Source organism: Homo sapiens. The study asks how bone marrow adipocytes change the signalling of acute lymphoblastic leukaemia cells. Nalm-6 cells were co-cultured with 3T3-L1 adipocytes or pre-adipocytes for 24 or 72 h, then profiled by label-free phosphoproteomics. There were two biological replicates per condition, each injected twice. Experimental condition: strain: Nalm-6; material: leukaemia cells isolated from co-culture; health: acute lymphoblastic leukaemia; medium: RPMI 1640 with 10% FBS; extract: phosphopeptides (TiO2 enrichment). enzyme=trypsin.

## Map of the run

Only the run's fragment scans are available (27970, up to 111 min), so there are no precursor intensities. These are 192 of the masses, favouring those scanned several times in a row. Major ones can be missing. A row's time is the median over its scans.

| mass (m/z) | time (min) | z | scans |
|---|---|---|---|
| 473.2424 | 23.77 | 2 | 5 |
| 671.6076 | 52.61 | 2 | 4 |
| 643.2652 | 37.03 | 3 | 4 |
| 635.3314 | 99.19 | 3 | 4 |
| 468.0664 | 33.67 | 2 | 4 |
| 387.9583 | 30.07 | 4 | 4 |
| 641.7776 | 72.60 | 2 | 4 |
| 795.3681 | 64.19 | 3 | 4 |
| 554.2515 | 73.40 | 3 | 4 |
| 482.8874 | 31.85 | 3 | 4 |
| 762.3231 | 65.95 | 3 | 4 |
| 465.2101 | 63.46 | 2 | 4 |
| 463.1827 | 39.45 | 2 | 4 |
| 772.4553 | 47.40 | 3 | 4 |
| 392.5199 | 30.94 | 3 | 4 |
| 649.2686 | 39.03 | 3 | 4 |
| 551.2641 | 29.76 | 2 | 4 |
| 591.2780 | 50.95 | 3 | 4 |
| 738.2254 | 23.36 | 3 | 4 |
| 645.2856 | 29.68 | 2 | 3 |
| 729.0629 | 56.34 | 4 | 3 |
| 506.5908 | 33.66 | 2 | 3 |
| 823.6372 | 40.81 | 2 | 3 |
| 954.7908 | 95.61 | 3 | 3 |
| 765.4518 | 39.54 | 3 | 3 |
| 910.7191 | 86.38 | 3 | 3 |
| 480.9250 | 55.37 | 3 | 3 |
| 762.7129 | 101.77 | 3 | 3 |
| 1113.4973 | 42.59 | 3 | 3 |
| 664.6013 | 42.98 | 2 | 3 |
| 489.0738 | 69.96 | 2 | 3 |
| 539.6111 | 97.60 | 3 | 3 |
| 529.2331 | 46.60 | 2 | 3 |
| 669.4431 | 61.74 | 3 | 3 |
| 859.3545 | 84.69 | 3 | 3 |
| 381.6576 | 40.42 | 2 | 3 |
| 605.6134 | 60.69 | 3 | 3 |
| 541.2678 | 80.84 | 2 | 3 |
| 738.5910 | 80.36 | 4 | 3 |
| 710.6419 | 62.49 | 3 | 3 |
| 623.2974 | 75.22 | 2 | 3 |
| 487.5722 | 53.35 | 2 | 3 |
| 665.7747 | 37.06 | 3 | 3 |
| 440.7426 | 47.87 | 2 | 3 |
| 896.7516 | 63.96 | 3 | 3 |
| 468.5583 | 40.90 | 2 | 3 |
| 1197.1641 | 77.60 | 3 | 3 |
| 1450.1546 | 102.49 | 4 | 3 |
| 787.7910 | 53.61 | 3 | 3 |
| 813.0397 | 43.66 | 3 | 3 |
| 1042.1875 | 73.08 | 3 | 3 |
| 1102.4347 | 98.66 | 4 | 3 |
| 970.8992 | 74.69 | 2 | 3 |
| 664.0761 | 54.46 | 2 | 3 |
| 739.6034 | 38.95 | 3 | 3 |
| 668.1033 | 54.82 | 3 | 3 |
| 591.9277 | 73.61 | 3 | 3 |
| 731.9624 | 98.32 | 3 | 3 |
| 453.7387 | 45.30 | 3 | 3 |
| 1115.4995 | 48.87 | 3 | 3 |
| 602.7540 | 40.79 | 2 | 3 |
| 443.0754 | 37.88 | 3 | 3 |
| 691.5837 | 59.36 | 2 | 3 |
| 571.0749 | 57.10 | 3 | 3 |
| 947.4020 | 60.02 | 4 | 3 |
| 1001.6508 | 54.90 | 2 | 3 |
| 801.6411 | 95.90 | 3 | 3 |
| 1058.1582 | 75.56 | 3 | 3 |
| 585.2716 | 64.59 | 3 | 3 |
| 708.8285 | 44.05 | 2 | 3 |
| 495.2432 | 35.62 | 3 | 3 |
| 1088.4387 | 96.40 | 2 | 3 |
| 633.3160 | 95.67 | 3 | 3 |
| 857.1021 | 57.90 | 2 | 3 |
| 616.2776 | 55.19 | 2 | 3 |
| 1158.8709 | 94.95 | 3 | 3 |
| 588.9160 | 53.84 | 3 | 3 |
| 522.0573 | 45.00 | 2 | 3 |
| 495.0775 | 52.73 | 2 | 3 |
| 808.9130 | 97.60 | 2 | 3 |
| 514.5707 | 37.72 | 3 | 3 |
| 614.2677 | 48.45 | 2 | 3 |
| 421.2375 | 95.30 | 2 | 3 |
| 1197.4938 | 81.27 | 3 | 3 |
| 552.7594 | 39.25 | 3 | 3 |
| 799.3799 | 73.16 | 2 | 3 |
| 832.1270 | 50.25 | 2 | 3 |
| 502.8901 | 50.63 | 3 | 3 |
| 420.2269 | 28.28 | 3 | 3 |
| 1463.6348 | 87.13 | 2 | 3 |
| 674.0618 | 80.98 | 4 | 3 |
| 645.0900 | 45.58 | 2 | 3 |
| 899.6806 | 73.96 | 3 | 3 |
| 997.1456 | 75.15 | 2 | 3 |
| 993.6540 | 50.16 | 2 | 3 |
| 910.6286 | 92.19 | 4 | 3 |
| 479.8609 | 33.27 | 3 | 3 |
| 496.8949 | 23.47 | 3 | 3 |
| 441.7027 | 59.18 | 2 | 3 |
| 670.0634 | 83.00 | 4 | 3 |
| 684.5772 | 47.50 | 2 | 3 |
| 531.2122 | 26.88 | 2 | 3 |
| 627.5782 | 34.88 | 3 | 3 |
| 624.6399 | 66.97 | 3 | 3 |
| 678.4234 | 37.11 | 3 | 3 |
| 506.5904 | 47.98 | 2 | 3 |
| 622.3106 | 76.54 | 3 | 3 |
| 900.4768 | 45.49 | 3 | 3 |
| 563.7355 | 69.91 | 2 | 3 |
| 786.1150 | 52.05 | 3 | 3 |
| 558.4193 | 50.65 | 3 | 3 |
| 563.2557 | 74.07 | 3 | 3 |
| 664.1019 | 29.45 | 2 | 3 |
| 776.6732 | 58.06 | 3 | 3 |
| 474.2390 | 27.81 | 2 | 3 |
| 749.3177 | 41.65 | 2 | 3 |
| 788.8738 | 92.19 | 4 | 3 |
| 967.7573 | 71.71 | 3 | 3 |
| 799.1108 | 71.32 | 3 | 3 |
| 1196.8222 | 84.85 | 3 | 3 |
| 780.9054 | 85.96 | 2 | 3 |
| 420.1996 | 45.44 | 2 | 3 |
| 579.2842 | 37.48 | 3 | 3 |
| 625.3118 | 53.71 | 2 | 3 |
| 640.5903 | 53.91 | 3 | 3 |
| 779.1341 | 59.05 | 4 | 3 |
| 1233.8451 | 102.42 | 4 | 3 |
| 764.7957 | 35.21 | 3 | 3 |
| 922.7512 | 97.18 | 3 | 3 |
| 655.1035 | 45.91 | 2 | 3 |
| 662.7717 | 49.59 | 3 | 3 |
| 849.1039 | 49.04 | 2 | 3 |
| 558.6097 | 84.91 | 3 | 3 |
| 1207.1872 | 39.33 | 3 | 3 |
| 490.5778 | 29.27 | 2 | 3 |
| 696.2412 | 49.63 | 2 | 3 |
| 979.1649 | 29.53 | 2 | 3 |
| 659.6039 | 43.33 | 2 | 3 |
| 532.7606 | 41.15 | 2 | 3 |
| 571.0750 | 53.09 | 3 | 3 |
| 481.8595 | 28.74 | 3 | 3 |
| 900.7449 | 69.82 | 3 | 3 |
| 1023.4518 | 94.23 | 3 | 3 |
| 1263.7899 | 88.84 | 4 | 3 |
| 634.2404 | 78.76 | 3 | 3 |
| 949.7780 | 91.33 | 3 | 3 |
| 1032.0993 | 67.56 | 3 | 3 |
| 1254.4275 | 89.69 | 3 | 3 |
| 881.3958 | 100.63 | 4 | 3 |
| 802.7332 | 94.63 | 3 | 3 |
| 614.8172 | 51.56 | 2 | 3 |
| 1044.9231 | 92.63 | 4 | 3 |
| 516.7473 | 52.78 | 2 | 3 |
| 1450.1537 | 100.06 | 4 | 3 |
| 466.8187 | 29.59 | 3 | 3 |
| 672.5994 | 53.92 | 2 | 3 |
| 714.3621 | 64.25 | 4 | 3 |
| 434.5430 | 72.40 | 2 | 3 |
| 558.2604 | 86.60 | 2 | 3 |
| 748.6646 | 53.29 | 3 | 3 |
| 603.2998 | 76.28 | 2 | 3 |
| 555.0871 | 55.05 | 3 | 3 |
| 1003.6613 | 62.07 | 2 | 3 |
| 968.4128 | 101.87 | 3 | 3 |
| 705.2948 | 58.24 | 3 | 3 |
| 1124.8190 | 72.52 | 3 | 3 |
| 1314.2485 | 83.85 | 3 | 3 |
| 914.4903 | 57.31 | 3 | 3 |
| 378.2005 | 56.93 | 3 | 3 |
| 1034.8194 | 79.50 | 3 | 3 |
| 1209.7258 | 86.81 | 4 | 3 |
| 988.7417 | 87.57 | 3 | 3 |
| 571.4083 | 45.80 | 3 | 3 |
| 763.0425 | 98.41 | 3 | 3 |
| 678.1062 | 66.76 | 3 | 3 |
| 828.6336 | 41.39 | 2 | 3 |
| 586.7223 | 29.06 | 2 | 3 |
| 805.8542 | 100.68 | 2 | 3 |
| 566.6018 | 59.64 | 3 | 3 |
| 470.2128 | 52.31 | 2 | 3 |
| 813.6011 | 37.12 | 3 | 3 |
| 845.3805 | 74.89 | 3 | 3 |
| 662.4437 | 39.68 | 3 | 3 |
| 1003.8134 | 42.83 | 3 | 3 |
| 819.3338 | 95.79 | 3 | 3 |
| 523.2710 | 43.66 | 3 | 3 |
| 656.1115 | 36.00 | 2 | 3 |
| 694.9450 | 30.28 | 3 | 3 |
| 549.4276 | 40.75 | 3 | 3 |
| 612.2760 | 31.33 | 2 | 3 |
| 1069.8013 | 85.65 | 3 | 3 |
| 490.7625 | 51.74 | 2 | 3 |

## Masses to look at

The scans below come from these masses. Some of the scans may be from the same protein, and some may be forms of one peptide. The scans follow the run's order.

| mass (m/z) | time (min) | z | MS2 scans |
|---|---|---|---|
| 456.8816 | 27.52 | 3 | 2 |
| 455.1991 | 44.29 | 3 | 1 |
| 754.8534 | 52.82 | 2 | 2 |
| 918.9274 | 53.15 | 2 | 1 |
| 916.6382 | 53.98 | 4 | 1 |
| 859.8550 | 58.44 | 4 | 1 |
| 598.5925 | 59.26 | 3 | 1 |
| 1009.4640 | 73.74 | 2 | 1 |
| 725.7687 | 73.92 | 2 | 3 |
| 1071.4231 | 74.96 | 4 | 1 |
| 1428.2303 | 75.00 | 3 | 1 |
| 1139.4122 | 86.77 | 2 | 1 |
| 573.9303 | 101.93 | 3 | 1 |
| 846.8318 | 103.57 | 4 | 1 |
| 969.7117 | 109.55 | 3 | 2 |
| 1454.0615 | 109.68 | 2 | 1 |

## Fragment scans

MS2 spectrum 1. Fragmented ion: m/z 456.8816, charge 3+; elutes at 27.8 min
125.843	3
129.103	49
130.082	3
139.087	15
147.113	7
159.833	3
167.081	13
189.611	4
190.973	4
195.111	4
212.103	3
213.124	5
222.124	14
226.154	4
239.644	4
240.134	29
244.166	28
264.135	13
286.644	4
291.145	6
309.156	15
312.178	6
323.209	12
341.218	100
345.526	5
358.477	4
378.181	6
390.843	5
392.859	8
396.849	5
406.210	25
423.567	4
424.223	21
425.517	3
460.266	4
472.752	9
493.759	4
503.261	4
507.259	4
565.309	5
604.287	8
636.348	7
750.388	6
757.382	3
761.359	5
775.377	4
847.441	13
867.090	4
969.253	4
First choice: EKS[Phospho]PPNASHPPK (very high)
Peaks accounted for: 129.103 y1-H2O | 147.113 y1 | 195.111 int(PP) | 212.103 int(PN) | 226.154 y2-H2O | 239.644 y4 2+ | 240.134 b2-H2O | 244.166 y2 | 309.156 int(PPN) | 323.209 y3-H2O | 341.218 y3 | 424.223 y8 2+ | 460.266 y4-H2O | 472.752 y9 2+ | 507.259 y10-H3PO4 2+ | 565.309 y5 | 604.287 int(PPNASH) | 636.348 y6 | 750.388 y7 | 847.441 y8

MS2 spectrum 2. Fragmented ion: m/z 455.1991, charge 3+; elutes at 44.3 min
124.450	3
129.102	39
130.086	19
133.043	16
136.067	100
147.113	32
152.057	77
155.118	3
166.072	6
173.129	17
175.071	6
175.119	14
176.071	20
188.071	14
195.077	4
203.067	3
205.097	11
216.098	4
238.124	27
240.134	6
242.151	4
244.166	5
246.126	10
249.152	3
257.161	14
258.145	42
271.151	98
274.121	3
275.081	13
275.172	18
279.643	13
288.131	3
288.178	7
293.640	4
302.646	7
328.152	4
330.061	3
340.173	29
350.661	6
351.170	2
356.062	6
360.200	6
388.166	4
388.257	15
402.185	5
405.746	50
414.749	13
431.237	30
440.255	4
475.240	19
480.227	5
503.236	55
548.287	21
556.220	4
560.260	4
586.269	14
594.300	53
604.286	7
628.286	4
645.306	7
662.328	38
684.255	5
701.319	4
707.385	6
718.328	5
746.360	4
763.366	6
First choice: RNS[Phospho]YTNC[Carbamidomethyl]LQK (very high)
Peaks accounted for: 129.102 y1-H2O | 130.086 y1-NH3 | 133.043 imm. C(cam) | 147.113 y1 | 257.161 y2-H2O | 258.145 y2-NH3 | 271.151 b2 | 275.172 y2 | 302.646 b5-H3PO4 2+ | 340.173 b3-H3PO4 | 388.166 int(NC[Carbamidomethyl]L) | 388.257 y3 | 503.236 b4-H3PO4 | 548.287 y4 | 560.260 b9-H3PO4 2+ | 604.286 b5-H3PO4 | 645.306 y5-NH3 | 662.328 y5 | 684.255 b5-H2O | 718.328 b6-H3PO4 | 746.360 y6-NH3 | 763.366 y6

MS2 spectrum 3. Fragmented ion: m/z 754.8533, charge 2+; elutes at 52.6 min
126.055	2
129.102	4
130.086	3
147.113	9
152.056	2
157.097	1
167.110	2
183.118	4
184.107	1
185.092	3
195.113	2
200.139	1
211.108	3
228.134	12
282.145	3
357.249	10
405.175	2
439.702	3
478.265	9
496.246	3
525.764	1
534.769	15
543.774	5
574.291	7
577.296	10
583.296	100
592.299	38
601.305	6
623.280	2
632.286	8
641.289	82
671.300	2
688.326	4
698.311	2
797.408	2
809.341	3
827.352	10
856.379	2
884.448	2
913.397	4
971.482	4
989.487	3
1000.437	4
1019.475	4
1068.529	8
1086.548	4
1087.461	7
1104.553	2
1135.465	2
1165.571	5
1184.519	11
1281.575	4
First choice: INPPSSGGTSSS[Phospho]PIK (moderate); or INPPSSGGTS[Phospho]SSPIK (very low); or INPPSSGGTSS[Phospho]SPIK (very low)
These differ only in where the modification sits.
Peaks accounted for under the best match: 129.102 y1-H2O | 130.086 y1-NH3 | 147.113 y1 | 157.097 int(PS-CO) | 185.092 int(PS) | 195.113 int(PP) | 200.139 a2 | 211.108 b2-NH3 | 228.134 b2 | 282.145 int(PPS) | 357.249 y3 | 543.774 y12-H3PO4 2+ | 592.299 y13-H3PO4 2+ | 632.286 y13-H2O 2+ | 641.289 y13 2+ | 698.311 y6 | 856.379 y8 | 913.397 y9 | 989.487 y11-H3PO4 | 1000.437 y10 | 1086.548 y12-H3PO4 | 1087.461 y11 | 1184.519 y12 | 1281.575 y13

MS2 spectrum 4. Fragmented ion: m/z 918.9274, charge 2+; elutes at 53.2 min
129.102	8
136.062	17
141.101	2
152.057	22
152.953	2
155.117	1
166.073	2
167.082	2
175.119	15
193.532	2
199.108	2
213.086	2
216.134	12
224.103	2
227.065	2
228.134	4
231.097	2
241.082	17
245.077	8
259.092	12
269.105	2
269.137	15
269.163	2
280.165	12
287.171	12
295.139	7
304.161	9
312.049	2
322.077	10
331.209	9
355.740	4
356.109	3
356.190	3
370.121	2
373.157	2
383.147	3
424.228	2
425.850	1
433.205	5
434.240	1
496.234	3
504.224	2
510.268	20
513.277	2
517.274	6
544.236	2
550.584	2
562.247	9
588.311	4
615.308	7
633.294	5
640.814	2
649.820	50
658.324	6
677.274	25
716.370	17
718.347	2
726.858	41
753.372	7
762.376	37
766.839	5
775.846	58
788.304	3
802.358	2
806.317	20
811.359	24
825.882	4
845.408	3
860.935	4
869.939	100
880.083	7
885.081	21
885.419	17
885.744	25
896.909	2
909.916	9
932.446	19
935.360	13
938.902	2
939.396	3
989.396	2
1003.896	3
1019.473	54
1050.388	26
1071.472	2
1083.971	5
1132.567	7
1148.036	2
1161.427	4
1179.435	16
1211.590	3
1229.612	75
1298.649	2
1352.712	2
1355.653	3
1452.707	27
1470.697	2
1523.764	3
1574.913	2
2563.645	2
First choice: SKAPGS[Phospho]PLSSEGAAGEGVR (very high)
Peaks accounted for: 175.119 y1 | 199.108 b2-NH3 | 216.134 b2 | 269.163 b3-H2O | 287.171 b3 | 322.077 int(PGS[Phospho]) | 331.209 y3 | 510.268 b6-H3PO4 | 517.274 y5 | 588.311 y6 | 615.308 y13 2+ | 649.820 y14-H3PO4 2+ | 716.370 y8 | 726.858 y16-H3PO4 2+ | 762.376 y17-H3PO4 2+ | 766.839 y16-H2O 2+ | 775.846 y16 2+ | 802.358 y17-H2O 2+ | 811.359 y17 2+ | 845.408 y9 | 869.939 precursor-H3PO4 2+ | 909.916 precursor-H2O 2+ | 932.446 y10 | 1019.473 y11 | 1132.567 y12 | 1211.590 y13-H2O | 1229.612 y13 | 1355.653 y15-H3PO4 | 1452.707 y16-H3PO4

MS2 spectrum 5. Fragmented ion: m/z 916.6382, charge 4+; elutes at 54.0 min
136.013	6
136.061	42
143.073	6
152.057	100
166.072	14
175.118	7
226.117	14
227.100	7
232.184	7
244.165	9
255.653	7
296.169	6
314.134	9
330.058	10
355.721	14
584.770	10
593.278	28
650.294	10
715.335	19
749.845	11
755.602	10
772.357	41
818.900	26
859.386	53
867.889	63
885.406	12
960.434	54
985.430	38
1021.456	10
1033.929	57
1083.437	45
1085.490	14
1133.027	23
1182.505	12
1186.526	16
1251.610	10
First choice: ARRS[Phospho]S[Phospho]EEVDGQHPAQEEVPESPQTSGPEAENR (low)
Peaks accounted for: 175.118 y1 | 314.134 int(PES) | 584.770 y11-NH3 2+ | 593.278 y11 2+ | 715.335 y6 | 749.845 y14 2+ | 772.357 y7 | 859.386 y8 | 960.434 y9 | 1083.437 b18 2+

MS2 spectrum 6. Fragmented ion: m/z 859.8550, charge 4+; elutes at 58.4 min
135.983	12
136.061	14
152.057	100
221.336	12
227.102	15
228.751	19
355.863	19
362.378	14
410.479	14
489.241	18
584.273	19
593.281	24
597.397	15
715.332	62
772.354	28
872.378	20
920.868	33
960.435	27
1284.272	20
First choice: RS[Phospho]S[Phospho]EEVDGQHPAQEEVPESPQTSGPEAENR (very low); or RSS[Phospho]EEVDGQHPAQEEVPES[Phospho]PQTSGPEAENR (very low); or RS[Phospho]SEEVDGQHPAQEEVPES[Phospho]PQTSGPEAENR (very low)
These differ only in where the modification sits.
Peaks accounted for under the best match: 227.102 int(PE) | 489.241 y4 | 584.273 y11-H2O 2+ | 593.281 y11 2+ | 715.332 y6 | 772.354 y7 | 920.868 b16-H3PO4 2+ | 960.435 y9

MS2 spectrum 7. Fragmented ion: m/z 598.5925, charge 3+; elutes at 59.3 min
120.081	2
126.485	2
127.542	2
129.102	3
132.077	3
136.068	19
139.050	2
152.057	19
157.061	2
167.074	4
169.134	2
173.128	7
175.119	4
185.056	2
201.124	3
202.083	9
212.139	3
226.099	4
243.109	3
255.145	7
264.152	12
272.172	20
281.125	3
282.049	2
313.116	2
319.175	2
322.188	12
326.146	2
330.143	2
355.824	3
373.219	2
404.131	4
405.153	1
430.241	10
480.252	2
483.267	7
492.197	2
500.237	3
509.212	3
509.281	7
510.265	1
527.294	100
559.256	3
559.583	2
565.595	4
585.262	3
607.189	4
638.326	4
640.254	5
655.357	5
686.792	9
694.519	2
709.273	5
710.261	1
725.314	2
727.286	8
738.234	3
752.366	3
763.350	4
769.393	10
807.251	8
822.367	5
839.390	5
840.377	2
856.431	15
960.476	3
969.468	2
First choice: NS[Phospho]PNNMSLSNQPGTPR (very high)
Peaks accounted for: 173.128 int(SL-CO) | 175.119 y1 | 201.124 int(SL) | 202.083 int(SN) | 243.109 int(NQ) | 255.145 y2-NH3 | 264.152 y5 2+ | 272.172 y2 | 281.125 b3-H3PO4 | 282.049 b2 | 319.175 y6-H2O 2+ | 326.146 int(PNN) | 330.143 int(SNQ) | 373.219 y3 | 430.241 y4 | 509.212 b5-H3PO4 | 509.281 y5-H2O | 510.265 y5-NH3 | 527.294 y5 | 607.189 b5 | 638.326 y6-NH3 | 640.254 b6-H3PO4 | 655.357 y6 | 727.286 b7-H3PO4 | 738.234 b6 | 752.366 y7-NH3 | 769.393 y7 | 807.251 b7-H2O | 839.390 y8-NH3 | 856.431 y8

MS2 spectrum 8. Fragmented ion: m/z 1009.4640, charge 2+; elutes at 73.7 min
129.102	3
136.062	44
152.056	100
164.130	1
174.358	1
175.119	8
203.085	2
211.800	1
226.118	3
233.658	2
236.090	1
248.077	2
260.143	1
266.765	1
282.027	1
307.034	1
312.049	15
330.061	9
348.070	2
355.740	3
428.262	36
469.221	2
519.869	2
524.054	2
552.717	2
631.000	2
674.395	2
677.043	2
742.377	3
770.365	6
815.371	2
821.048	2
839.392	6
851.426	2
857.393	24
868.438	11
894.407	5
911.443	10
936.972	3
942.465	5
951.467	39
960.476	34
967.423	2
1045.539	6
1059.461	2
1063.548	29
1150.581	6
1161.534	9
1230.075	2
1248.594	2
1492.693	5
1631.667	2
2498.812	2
First choice: AMVSPFHSPPSTPSS[Phospho]PGVR (moderate); or AMVSPFHSPPST[Phospho]PSSPGVR (very low); or AMVSPFHSPPS[Phospho]TPSSPGVR (very low)
These differ only in where the modification sits.
Peaks accounted for under the best match: 175.119 y1 | 203.085 b2 | 428.262 y4 | 469.221 int(SPFH) | 770.365 b7 | 815.371 y15 2+ | 839.392 b8-H2O | 857.393 b8 | 960.476 precursor-H3PO4 2+ | 967.423 y9 | 1063.548 y11-H3PO4 | 1150.581 y12-H3PO4 | 1161.534 y11 | 1492.693 b15-H3PO4

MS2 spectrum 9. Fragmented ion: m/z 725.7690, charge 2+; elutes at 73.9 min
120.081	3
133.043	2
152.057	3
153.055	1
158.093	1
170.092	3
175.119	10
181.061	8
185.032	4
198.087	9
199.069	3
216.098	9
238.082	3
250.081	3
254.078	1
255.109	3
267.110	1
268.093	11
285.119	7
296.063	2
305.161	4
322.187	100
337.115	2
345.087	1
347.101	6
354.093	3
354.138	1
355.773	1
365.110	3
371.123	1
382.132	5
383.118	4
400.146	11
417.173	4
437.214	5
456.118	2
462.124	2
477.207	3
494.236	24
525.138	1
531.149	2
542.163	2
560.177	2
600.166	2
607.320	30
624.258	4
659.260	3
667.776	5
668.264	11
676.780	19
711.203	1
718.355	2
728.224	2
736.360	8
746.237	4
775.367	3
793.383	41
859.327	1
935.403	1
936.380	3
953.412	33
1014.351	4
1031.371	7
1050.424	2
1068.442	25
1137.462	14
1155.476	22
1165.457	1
First choice: S[Phospho]QSDC[Carbamidomethyl]GELGDFR (moderate); or SQS[Phospho]DC[Carbamidomethyl]GELGDFR (very low)
These differ only in where the modification sits.
Peaks accounted for under the best match: 120.081 imm. F | 133.043 imm. C(cam) | 158.093 y1-NH3 | 175.119 y1 | 198.087 b2-H3PO4 | 216.098 int(QS) | 285.119 b3-H3PO4 | 296.063 b2 | 305.161 y2-NH3 | 322.187 y2 | 347.101 int(C[Carbamidomethyl]GE) | 400.146 b4-H3PO4 | 437.214 y3 | 477.207 y8 2+ | 494.236 y4 | 560.177 b5-H3PO4 | 607.320 y5 | 676.780 precursor-H3PO4 2+ | 718.355 y6-H2O | 736.360 y6 | 746.237 b7-H3PO4 | 775.367 y7-H2O | 793.383 y7 | 859.327 b8-H3PO4 | 935.403 y8-H2O | 936.380 y8-NH3 | 953.412 y8 | 1031.371 b10-H3PO4 | 1050.424 y9-H2O | 1068.442 y9 | 1137.462 y10-H2O | 1155.476 y10

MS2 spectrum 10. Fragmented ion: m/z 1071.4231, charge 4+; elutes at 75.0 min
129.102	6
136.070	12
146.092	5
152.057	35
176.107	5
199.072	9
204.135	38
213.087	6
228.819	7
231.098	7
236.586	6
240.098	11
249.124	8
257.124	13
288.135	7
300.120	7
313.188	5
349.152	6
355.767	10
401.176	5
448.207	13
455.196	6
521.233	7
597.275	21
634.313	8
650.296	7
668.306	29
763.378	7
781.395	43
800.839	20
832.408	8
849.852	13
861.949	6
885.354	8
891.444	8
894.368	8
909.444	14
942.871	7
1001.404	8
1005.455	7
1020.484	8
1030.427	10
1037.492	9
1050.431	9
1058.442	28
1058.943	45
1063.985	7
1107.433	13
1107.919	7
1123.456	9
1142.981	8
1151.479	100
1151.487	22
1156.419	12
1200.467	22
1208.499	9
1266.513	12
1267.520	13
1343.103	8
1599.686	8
First choice: FTGYQAIQQQSSSETEGEGGNTADAS[Phospho]S[Phospho]EEEGDRVEEDGK (low); or FTGYQAIQQQSSSETEGEGGNT[Phospho]ADAS[Phospho]SEEEGDRVEEDGK (very low); or FTGYQAIQQQSSSETEGEGGNT[Phospho]ADASS[Phospho]EEEGDRVEEDGK (very low)
These differ only in where the modification sits.
Peaks accounted for under the best match: 129.102 y1-H2O | 204.135 y2 | 249.124 b2 | 288.135 b3-H2O | 313.188 int(QAI) | 349.152 int(GYQ) | 448.207 y4 | 597.275 b5 | 650.296 b6-H2O | 668.306 b6 | 763.378 b7-H2O | 781.395 b7 | 832.408 y7 | 891.444 b8-H2O | 909.444 b8 | 942.871 y17-H3PO4 2+ | 1020.484 b9-NH3 | 1037.492 b9 | 1107.433 y21-H3PO4 2+ | 1156.419 y21 2+ | 1200.467 y23-H3PO4 2+

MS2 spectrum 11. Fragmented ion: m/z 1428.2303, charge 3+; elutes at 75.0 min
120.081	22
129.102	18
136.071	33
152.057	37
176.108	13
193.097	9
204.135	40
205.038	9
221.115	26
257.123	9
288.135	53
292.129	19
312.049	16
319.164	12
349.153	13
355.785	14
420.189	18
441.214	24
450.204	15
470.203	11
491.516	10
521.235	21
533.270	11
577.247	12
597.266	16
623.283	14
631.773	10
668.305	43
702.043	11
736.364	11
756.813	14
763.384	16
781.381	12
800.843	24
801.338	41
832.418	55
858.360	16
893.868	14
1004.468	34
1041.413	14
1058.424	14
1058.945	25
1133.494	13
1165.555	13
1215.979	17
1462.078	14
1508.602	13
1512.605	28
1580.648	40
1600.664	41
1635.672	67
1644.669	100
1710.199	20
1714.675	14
First choice: FTGYQAIQQQSSS[Phospho]ETEGEGGNTADAS[Phospho]SEEEGDRVEEDGK (very low); or FTGYQAIQQQSSS[Phospho]ETEGEGGNTADASS[Phospho]EEEGDRVEEDGK (very low); or FTGYQAIQQQSS[Phospho]SETEGEGGNTADAS[Phospho]SEEEGDRVEEDGK (very low); or FTGYQAIQQQSS[Phospho]SETEGEGGNTADASS[Phospho]EEEGDRVEEDGK (very low)
These differ only in where the modification sits.
Peaks accounted for under the best match: 120.081 imm. F | 129.102 y1-H2O | 204.135 y2 | 288.135 b3-H2O | 319.164 y3 | 349.153 int(GYQ) | 420.189 int(GYQA) | 577.247 y5 | 597.266 b5 | 631.773 y11 2+ | 668.305 b6 | 763.384 b7-H2O | 781.381 b7 | 832.418 y7 | 1004.468 y9 | 1133.494 y10 | 1165.555 b10 | 1635.672 b14

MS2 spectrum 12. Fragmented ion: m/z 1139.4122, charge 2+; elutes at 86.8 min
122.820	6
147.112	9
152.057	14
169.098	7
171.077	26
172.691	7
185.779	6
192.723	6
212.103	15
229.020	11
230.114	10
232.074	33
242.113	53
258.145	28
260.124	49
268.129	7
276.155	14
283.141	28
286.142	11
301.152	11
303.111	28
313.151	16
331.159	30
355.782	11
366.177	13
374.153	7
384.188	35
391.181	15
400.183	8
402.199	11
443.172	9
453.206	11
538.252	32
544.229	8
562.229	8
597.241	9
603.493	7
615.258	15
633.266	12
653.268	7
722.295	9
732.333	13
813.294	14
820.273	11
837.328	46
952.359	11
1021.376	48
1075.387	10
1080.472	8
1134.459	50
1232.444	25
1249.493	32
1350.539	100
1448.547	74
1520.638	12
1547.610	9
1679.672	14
First choice: TSAAAC[Carbamidomethyl]AVTDLS[Phospho]DDS[Phospho]DFDEK (moderate); or TSAAAC[Carbamidomethyl]AVT[Phospho]DLSDDS[Phospho]DFDEK (very low)
These differ only in where the modification sits.
Peaks accounted for under the best match: 147.112 y1 | 171.077 b2-H2O | 212.103 int(SAA-H2O) | 230.114 int(SAA) | 232.074 int(AC[Carbamidomethyl]) | 242.113 b3-H2O | 258.145 y2-H2O | 260.124 b3 | 276.155 y2 | 301.152 int(SAAA) | 303.111 int(AAC[Carbamidomethyl]) | 313.151 b4-H2O | 331.159 b4 | 374.153 y3-NH3 | 384.188 b5-H2O | 391.181 y3 | 402.199 b5 | 538.252 y4 | 562.229 b6 | 615.258 b7-H2O | 633.266 b7 | 653.268 y5 | 722.295 y6-H3PO4 | 732.333 b8 | 820.273 y6 | 837.328 y7-H3PO4 | 952.359 y8-H3PO4 | 1232.444 y10-H3PO4

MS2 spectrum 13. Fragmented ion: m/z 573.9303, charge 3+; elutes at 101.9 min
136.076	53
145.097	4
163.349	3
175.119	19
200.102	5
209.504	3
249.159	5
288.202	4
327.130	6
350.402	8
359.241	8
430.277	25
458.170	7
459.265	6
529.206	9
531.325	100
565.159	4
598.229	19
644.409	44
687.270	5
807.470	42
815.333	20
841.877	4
First choice: AS[Phospho]GEMASAQYITAALR (high)
Peaks accounted for: 136.076 imm. Y | 175.119 y1 | 200.102 int(AQ) | 288.202 y2 | 327.130 b4-H3PO4 | 359.241 y3 | 430.277 y4 | 458.170 b5-H3PO4 | 459.265 y8-H2O 2+ | 529.206 b6-H3PO4 | 531.325 y5 | 644.409 y6 | 687.270 b8-H3PO4 | 807.470 y7 | 815.333 b9-H3PO4

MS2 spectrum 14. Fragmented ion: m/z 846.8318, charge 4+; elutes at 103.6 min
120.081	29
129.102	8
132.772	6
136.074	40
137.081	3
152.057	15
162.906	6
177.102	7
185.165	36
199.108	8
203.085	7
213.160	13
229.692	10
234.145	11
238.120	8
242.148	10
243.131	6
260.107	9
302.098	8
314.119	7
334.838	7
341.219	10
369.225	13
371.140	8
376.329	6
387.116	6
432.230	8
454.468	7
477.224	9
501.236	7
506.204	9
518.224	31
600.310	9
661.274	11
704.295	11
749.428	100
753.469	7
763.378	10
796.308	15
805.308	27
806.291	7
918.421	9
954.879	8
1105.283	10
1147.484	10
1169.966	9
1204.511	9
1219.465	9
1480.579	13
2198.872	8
First choice: VLQAMGYPTGFDADIEC[Carbamidomethyl]MS[Phospho]SDEKS[Phospho]DNESK (very low); or VLQAMGYPT[Phospho]GFDADIEC[Carbamidomethyl]MSSDEKS[Phospho]DNESK (very low); or VLQAMGYPTGFDADIEC[Carbamidomethyl]MSS[Phospho]DEKS[Phospho]DNESK (very low)
These differ only in where the modification sits.
Peaks accounted for under the best match: 120.081 imm. F | 129.102 y1-H2O | 136.074 imm. Y | 185.165 a2 | 213.160 b2 | 234.145 y2 | 260.107 int(AMG) | 302.098 int(DAD) | 341.219 b3 | 477.224 y4 | 518.224 int(PTGFD) | 600.310 b6 | 661.274 y6-H3PO4 | 763.378 b7 | 918.421 y8-H3PO4

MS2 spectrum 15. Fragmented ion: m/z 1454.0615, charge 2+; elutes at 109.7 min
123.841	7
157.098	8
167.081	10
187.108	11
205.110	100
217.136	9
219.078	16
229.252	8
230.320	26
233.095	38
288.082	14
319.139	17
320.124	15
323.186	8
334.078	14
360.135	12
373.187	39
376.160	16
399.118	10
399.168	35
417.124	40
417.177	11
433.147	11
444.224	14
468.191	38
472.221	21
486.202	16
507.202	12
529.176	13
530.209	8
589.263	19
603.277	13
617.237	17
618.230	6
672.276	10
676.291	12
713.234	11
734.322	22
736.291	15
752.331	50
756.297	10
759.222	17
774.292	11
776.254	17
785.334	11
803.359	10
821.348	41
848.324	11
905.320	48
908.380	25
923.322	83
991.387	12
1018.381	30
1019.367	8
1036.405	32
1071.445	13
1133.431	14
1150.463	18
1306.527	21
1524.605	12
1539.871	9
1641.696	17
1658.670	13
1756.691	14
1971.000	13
First choice: DDGEMGGNFLNPFQSESYS[Phospho]PSMTMSV (high)
Peaks accounted for: 187.108 y2-H2O | 288.082 b3 | 319.139 int(GNF) | 360.135 int(MGGN) | 373.187 int(PFQ) | 376.160 int(GGNF) | 399.118 b4-H2O | 417.124 b4 | 417.177 int(PSMT) | 589.263 int(PFQSE) | 676.291 int(PFQSES) | 734.322 y7-H2O | 752.331 y7 | 759.222 b8-NH3 | 776.254 b8 | 821.348 y8-H3PO4 | 923.322 b9 | 1019.367 b10-NH3 | 1036.405 b10 | 1071.445 y10-H3PO4 | 1133.431 b11-NH3

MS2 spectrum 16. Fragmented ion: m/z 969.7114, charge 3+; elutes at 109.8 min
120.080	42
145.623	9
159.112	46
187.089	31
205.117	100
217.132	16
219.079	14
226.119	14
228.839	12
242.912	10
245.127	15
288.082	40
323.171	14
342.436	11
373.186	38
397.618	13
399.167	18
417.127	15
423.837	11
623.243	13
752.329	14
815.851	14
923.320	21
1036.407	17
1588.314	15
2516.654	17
First choice: DDGEMGGNFLNPFQSESYS[Phospho]PSMTMSV (low); or DDGEMGGNFLNPFQSES[Phospho]YSPSMTMSV (very low); or DDGEMGGNFLNPFQSESY[Phospho]SPSMTMSV (very low)
These differ only in where the modification sits.
Peaks accounted for under the best match: 120.080 imm. F | 205.117 y2 | 217.132 int(PF-CO) | 219.079 int(SM) | 245.127 int(PF) | 288.082 b3 | 373.186 int(PFQ) | 417.127 b4 | 752.329 y7 | 923.320 b9 | 1036.407 b10

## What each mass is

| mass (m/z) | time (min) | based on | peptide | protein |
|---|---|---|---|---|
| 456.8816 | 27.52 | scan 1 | EKS[Phospho]PPNASHPPK | RCSD1 |
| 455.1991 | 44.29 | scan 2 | RNS[Phospho]YTNC[Carbamidomethyl]LQK | RREB1 |
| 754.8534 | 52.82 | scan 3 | INPPSSGGTSSS[Phospho]PIK (site uncertain) | POU2F1 |
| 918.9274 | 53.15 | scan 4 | SKAPGS[Phospho]PLSSEGAAGEGVR | RCSD1 |
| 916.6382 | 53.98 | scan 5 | ARRS[Phospho]S[Phospho]EEVDGQHPAQEEVPESPQTSGPEAENR (uncertain) | RCSD1, if the peptide is right |
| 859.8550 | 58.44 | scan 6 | RS[Phospho]S[Phospho]EEVDGQHPAQEEVPESPQTSGPEAENR (only a guess) | RCSD1, if the peptide is right |
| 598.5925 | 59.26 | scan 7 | NS[Phospho]PNNMSLSNQPGTPR | SSBP2 |
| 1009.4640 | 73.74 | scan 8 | AMVSPFHSPPSTPSS[Phospho]PGVR (site uncertain) | RCSD1 |
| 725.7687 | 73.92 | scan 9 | S[Phospho]QSDC[Carbamidomethyl]GELGDFR (site uncertain) | RCSD1 |
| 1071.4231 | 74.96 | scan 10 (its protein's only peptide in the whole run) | FTGYQAIQQQSSSETEGEGGNTADAS[Phospho]S[Phospho]EEEGDRVEEDGK (site uncertain) | HDGFL3 (rests on one peptide) |
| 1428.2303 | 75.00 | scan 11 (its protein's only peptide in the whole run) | FTGYQAIQQQSSS[Phospho]ETEGEGGNTADAS[Phospho]SEEEGDRVEEDGK (only a guess) | HDGFL3, if the peptide is right (rests on one peptide) |
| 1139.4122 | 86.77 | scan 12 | TSAAAC[Carbamidomethyl]AVTDLS[Phospho]DDS[Phospho]DFDEK (site uncertain) | UTP3 |
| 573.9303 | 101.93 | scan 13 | AS[Phospho]GEMASAQYITAALR | USP14 |
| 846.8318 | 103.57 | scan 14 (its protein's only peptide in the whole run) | VLQAMGYPTGFDADIEC[Carbamidomethyl]MS[Phospho]SDEKS[Phospho]DNESK (only a guess) | STRBP, if the peptide is right (rests on one peptide) |
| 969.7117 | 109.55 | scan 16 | DDGEMGGNFLNPFQSESYS[Phospho]PSMTMSV (only a guess) | SSBP2, if the peptide is right |
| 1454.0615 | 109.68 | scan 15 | DDGEMGGNFLNPFQSESYS[Phospho]PSMTMSV | SSBP2 |

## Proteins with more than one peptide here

- Scans 1, 4, 8 and 9: 4 peptides of CapZ-interacting protein (RCSD1, Q6JBY9). These scans cover residues 66-77, 113-131, 177-188 and 211-229 of its 416 residues. Scans 5 and 6 may belong here too.
- Scans 7 and 15: 2 peptides of Single-stranded DNA-binding protein 2 (SSBP2, P81877). These scans cover residues 320-361 of its 361 residues. Scan 16 may belong here too.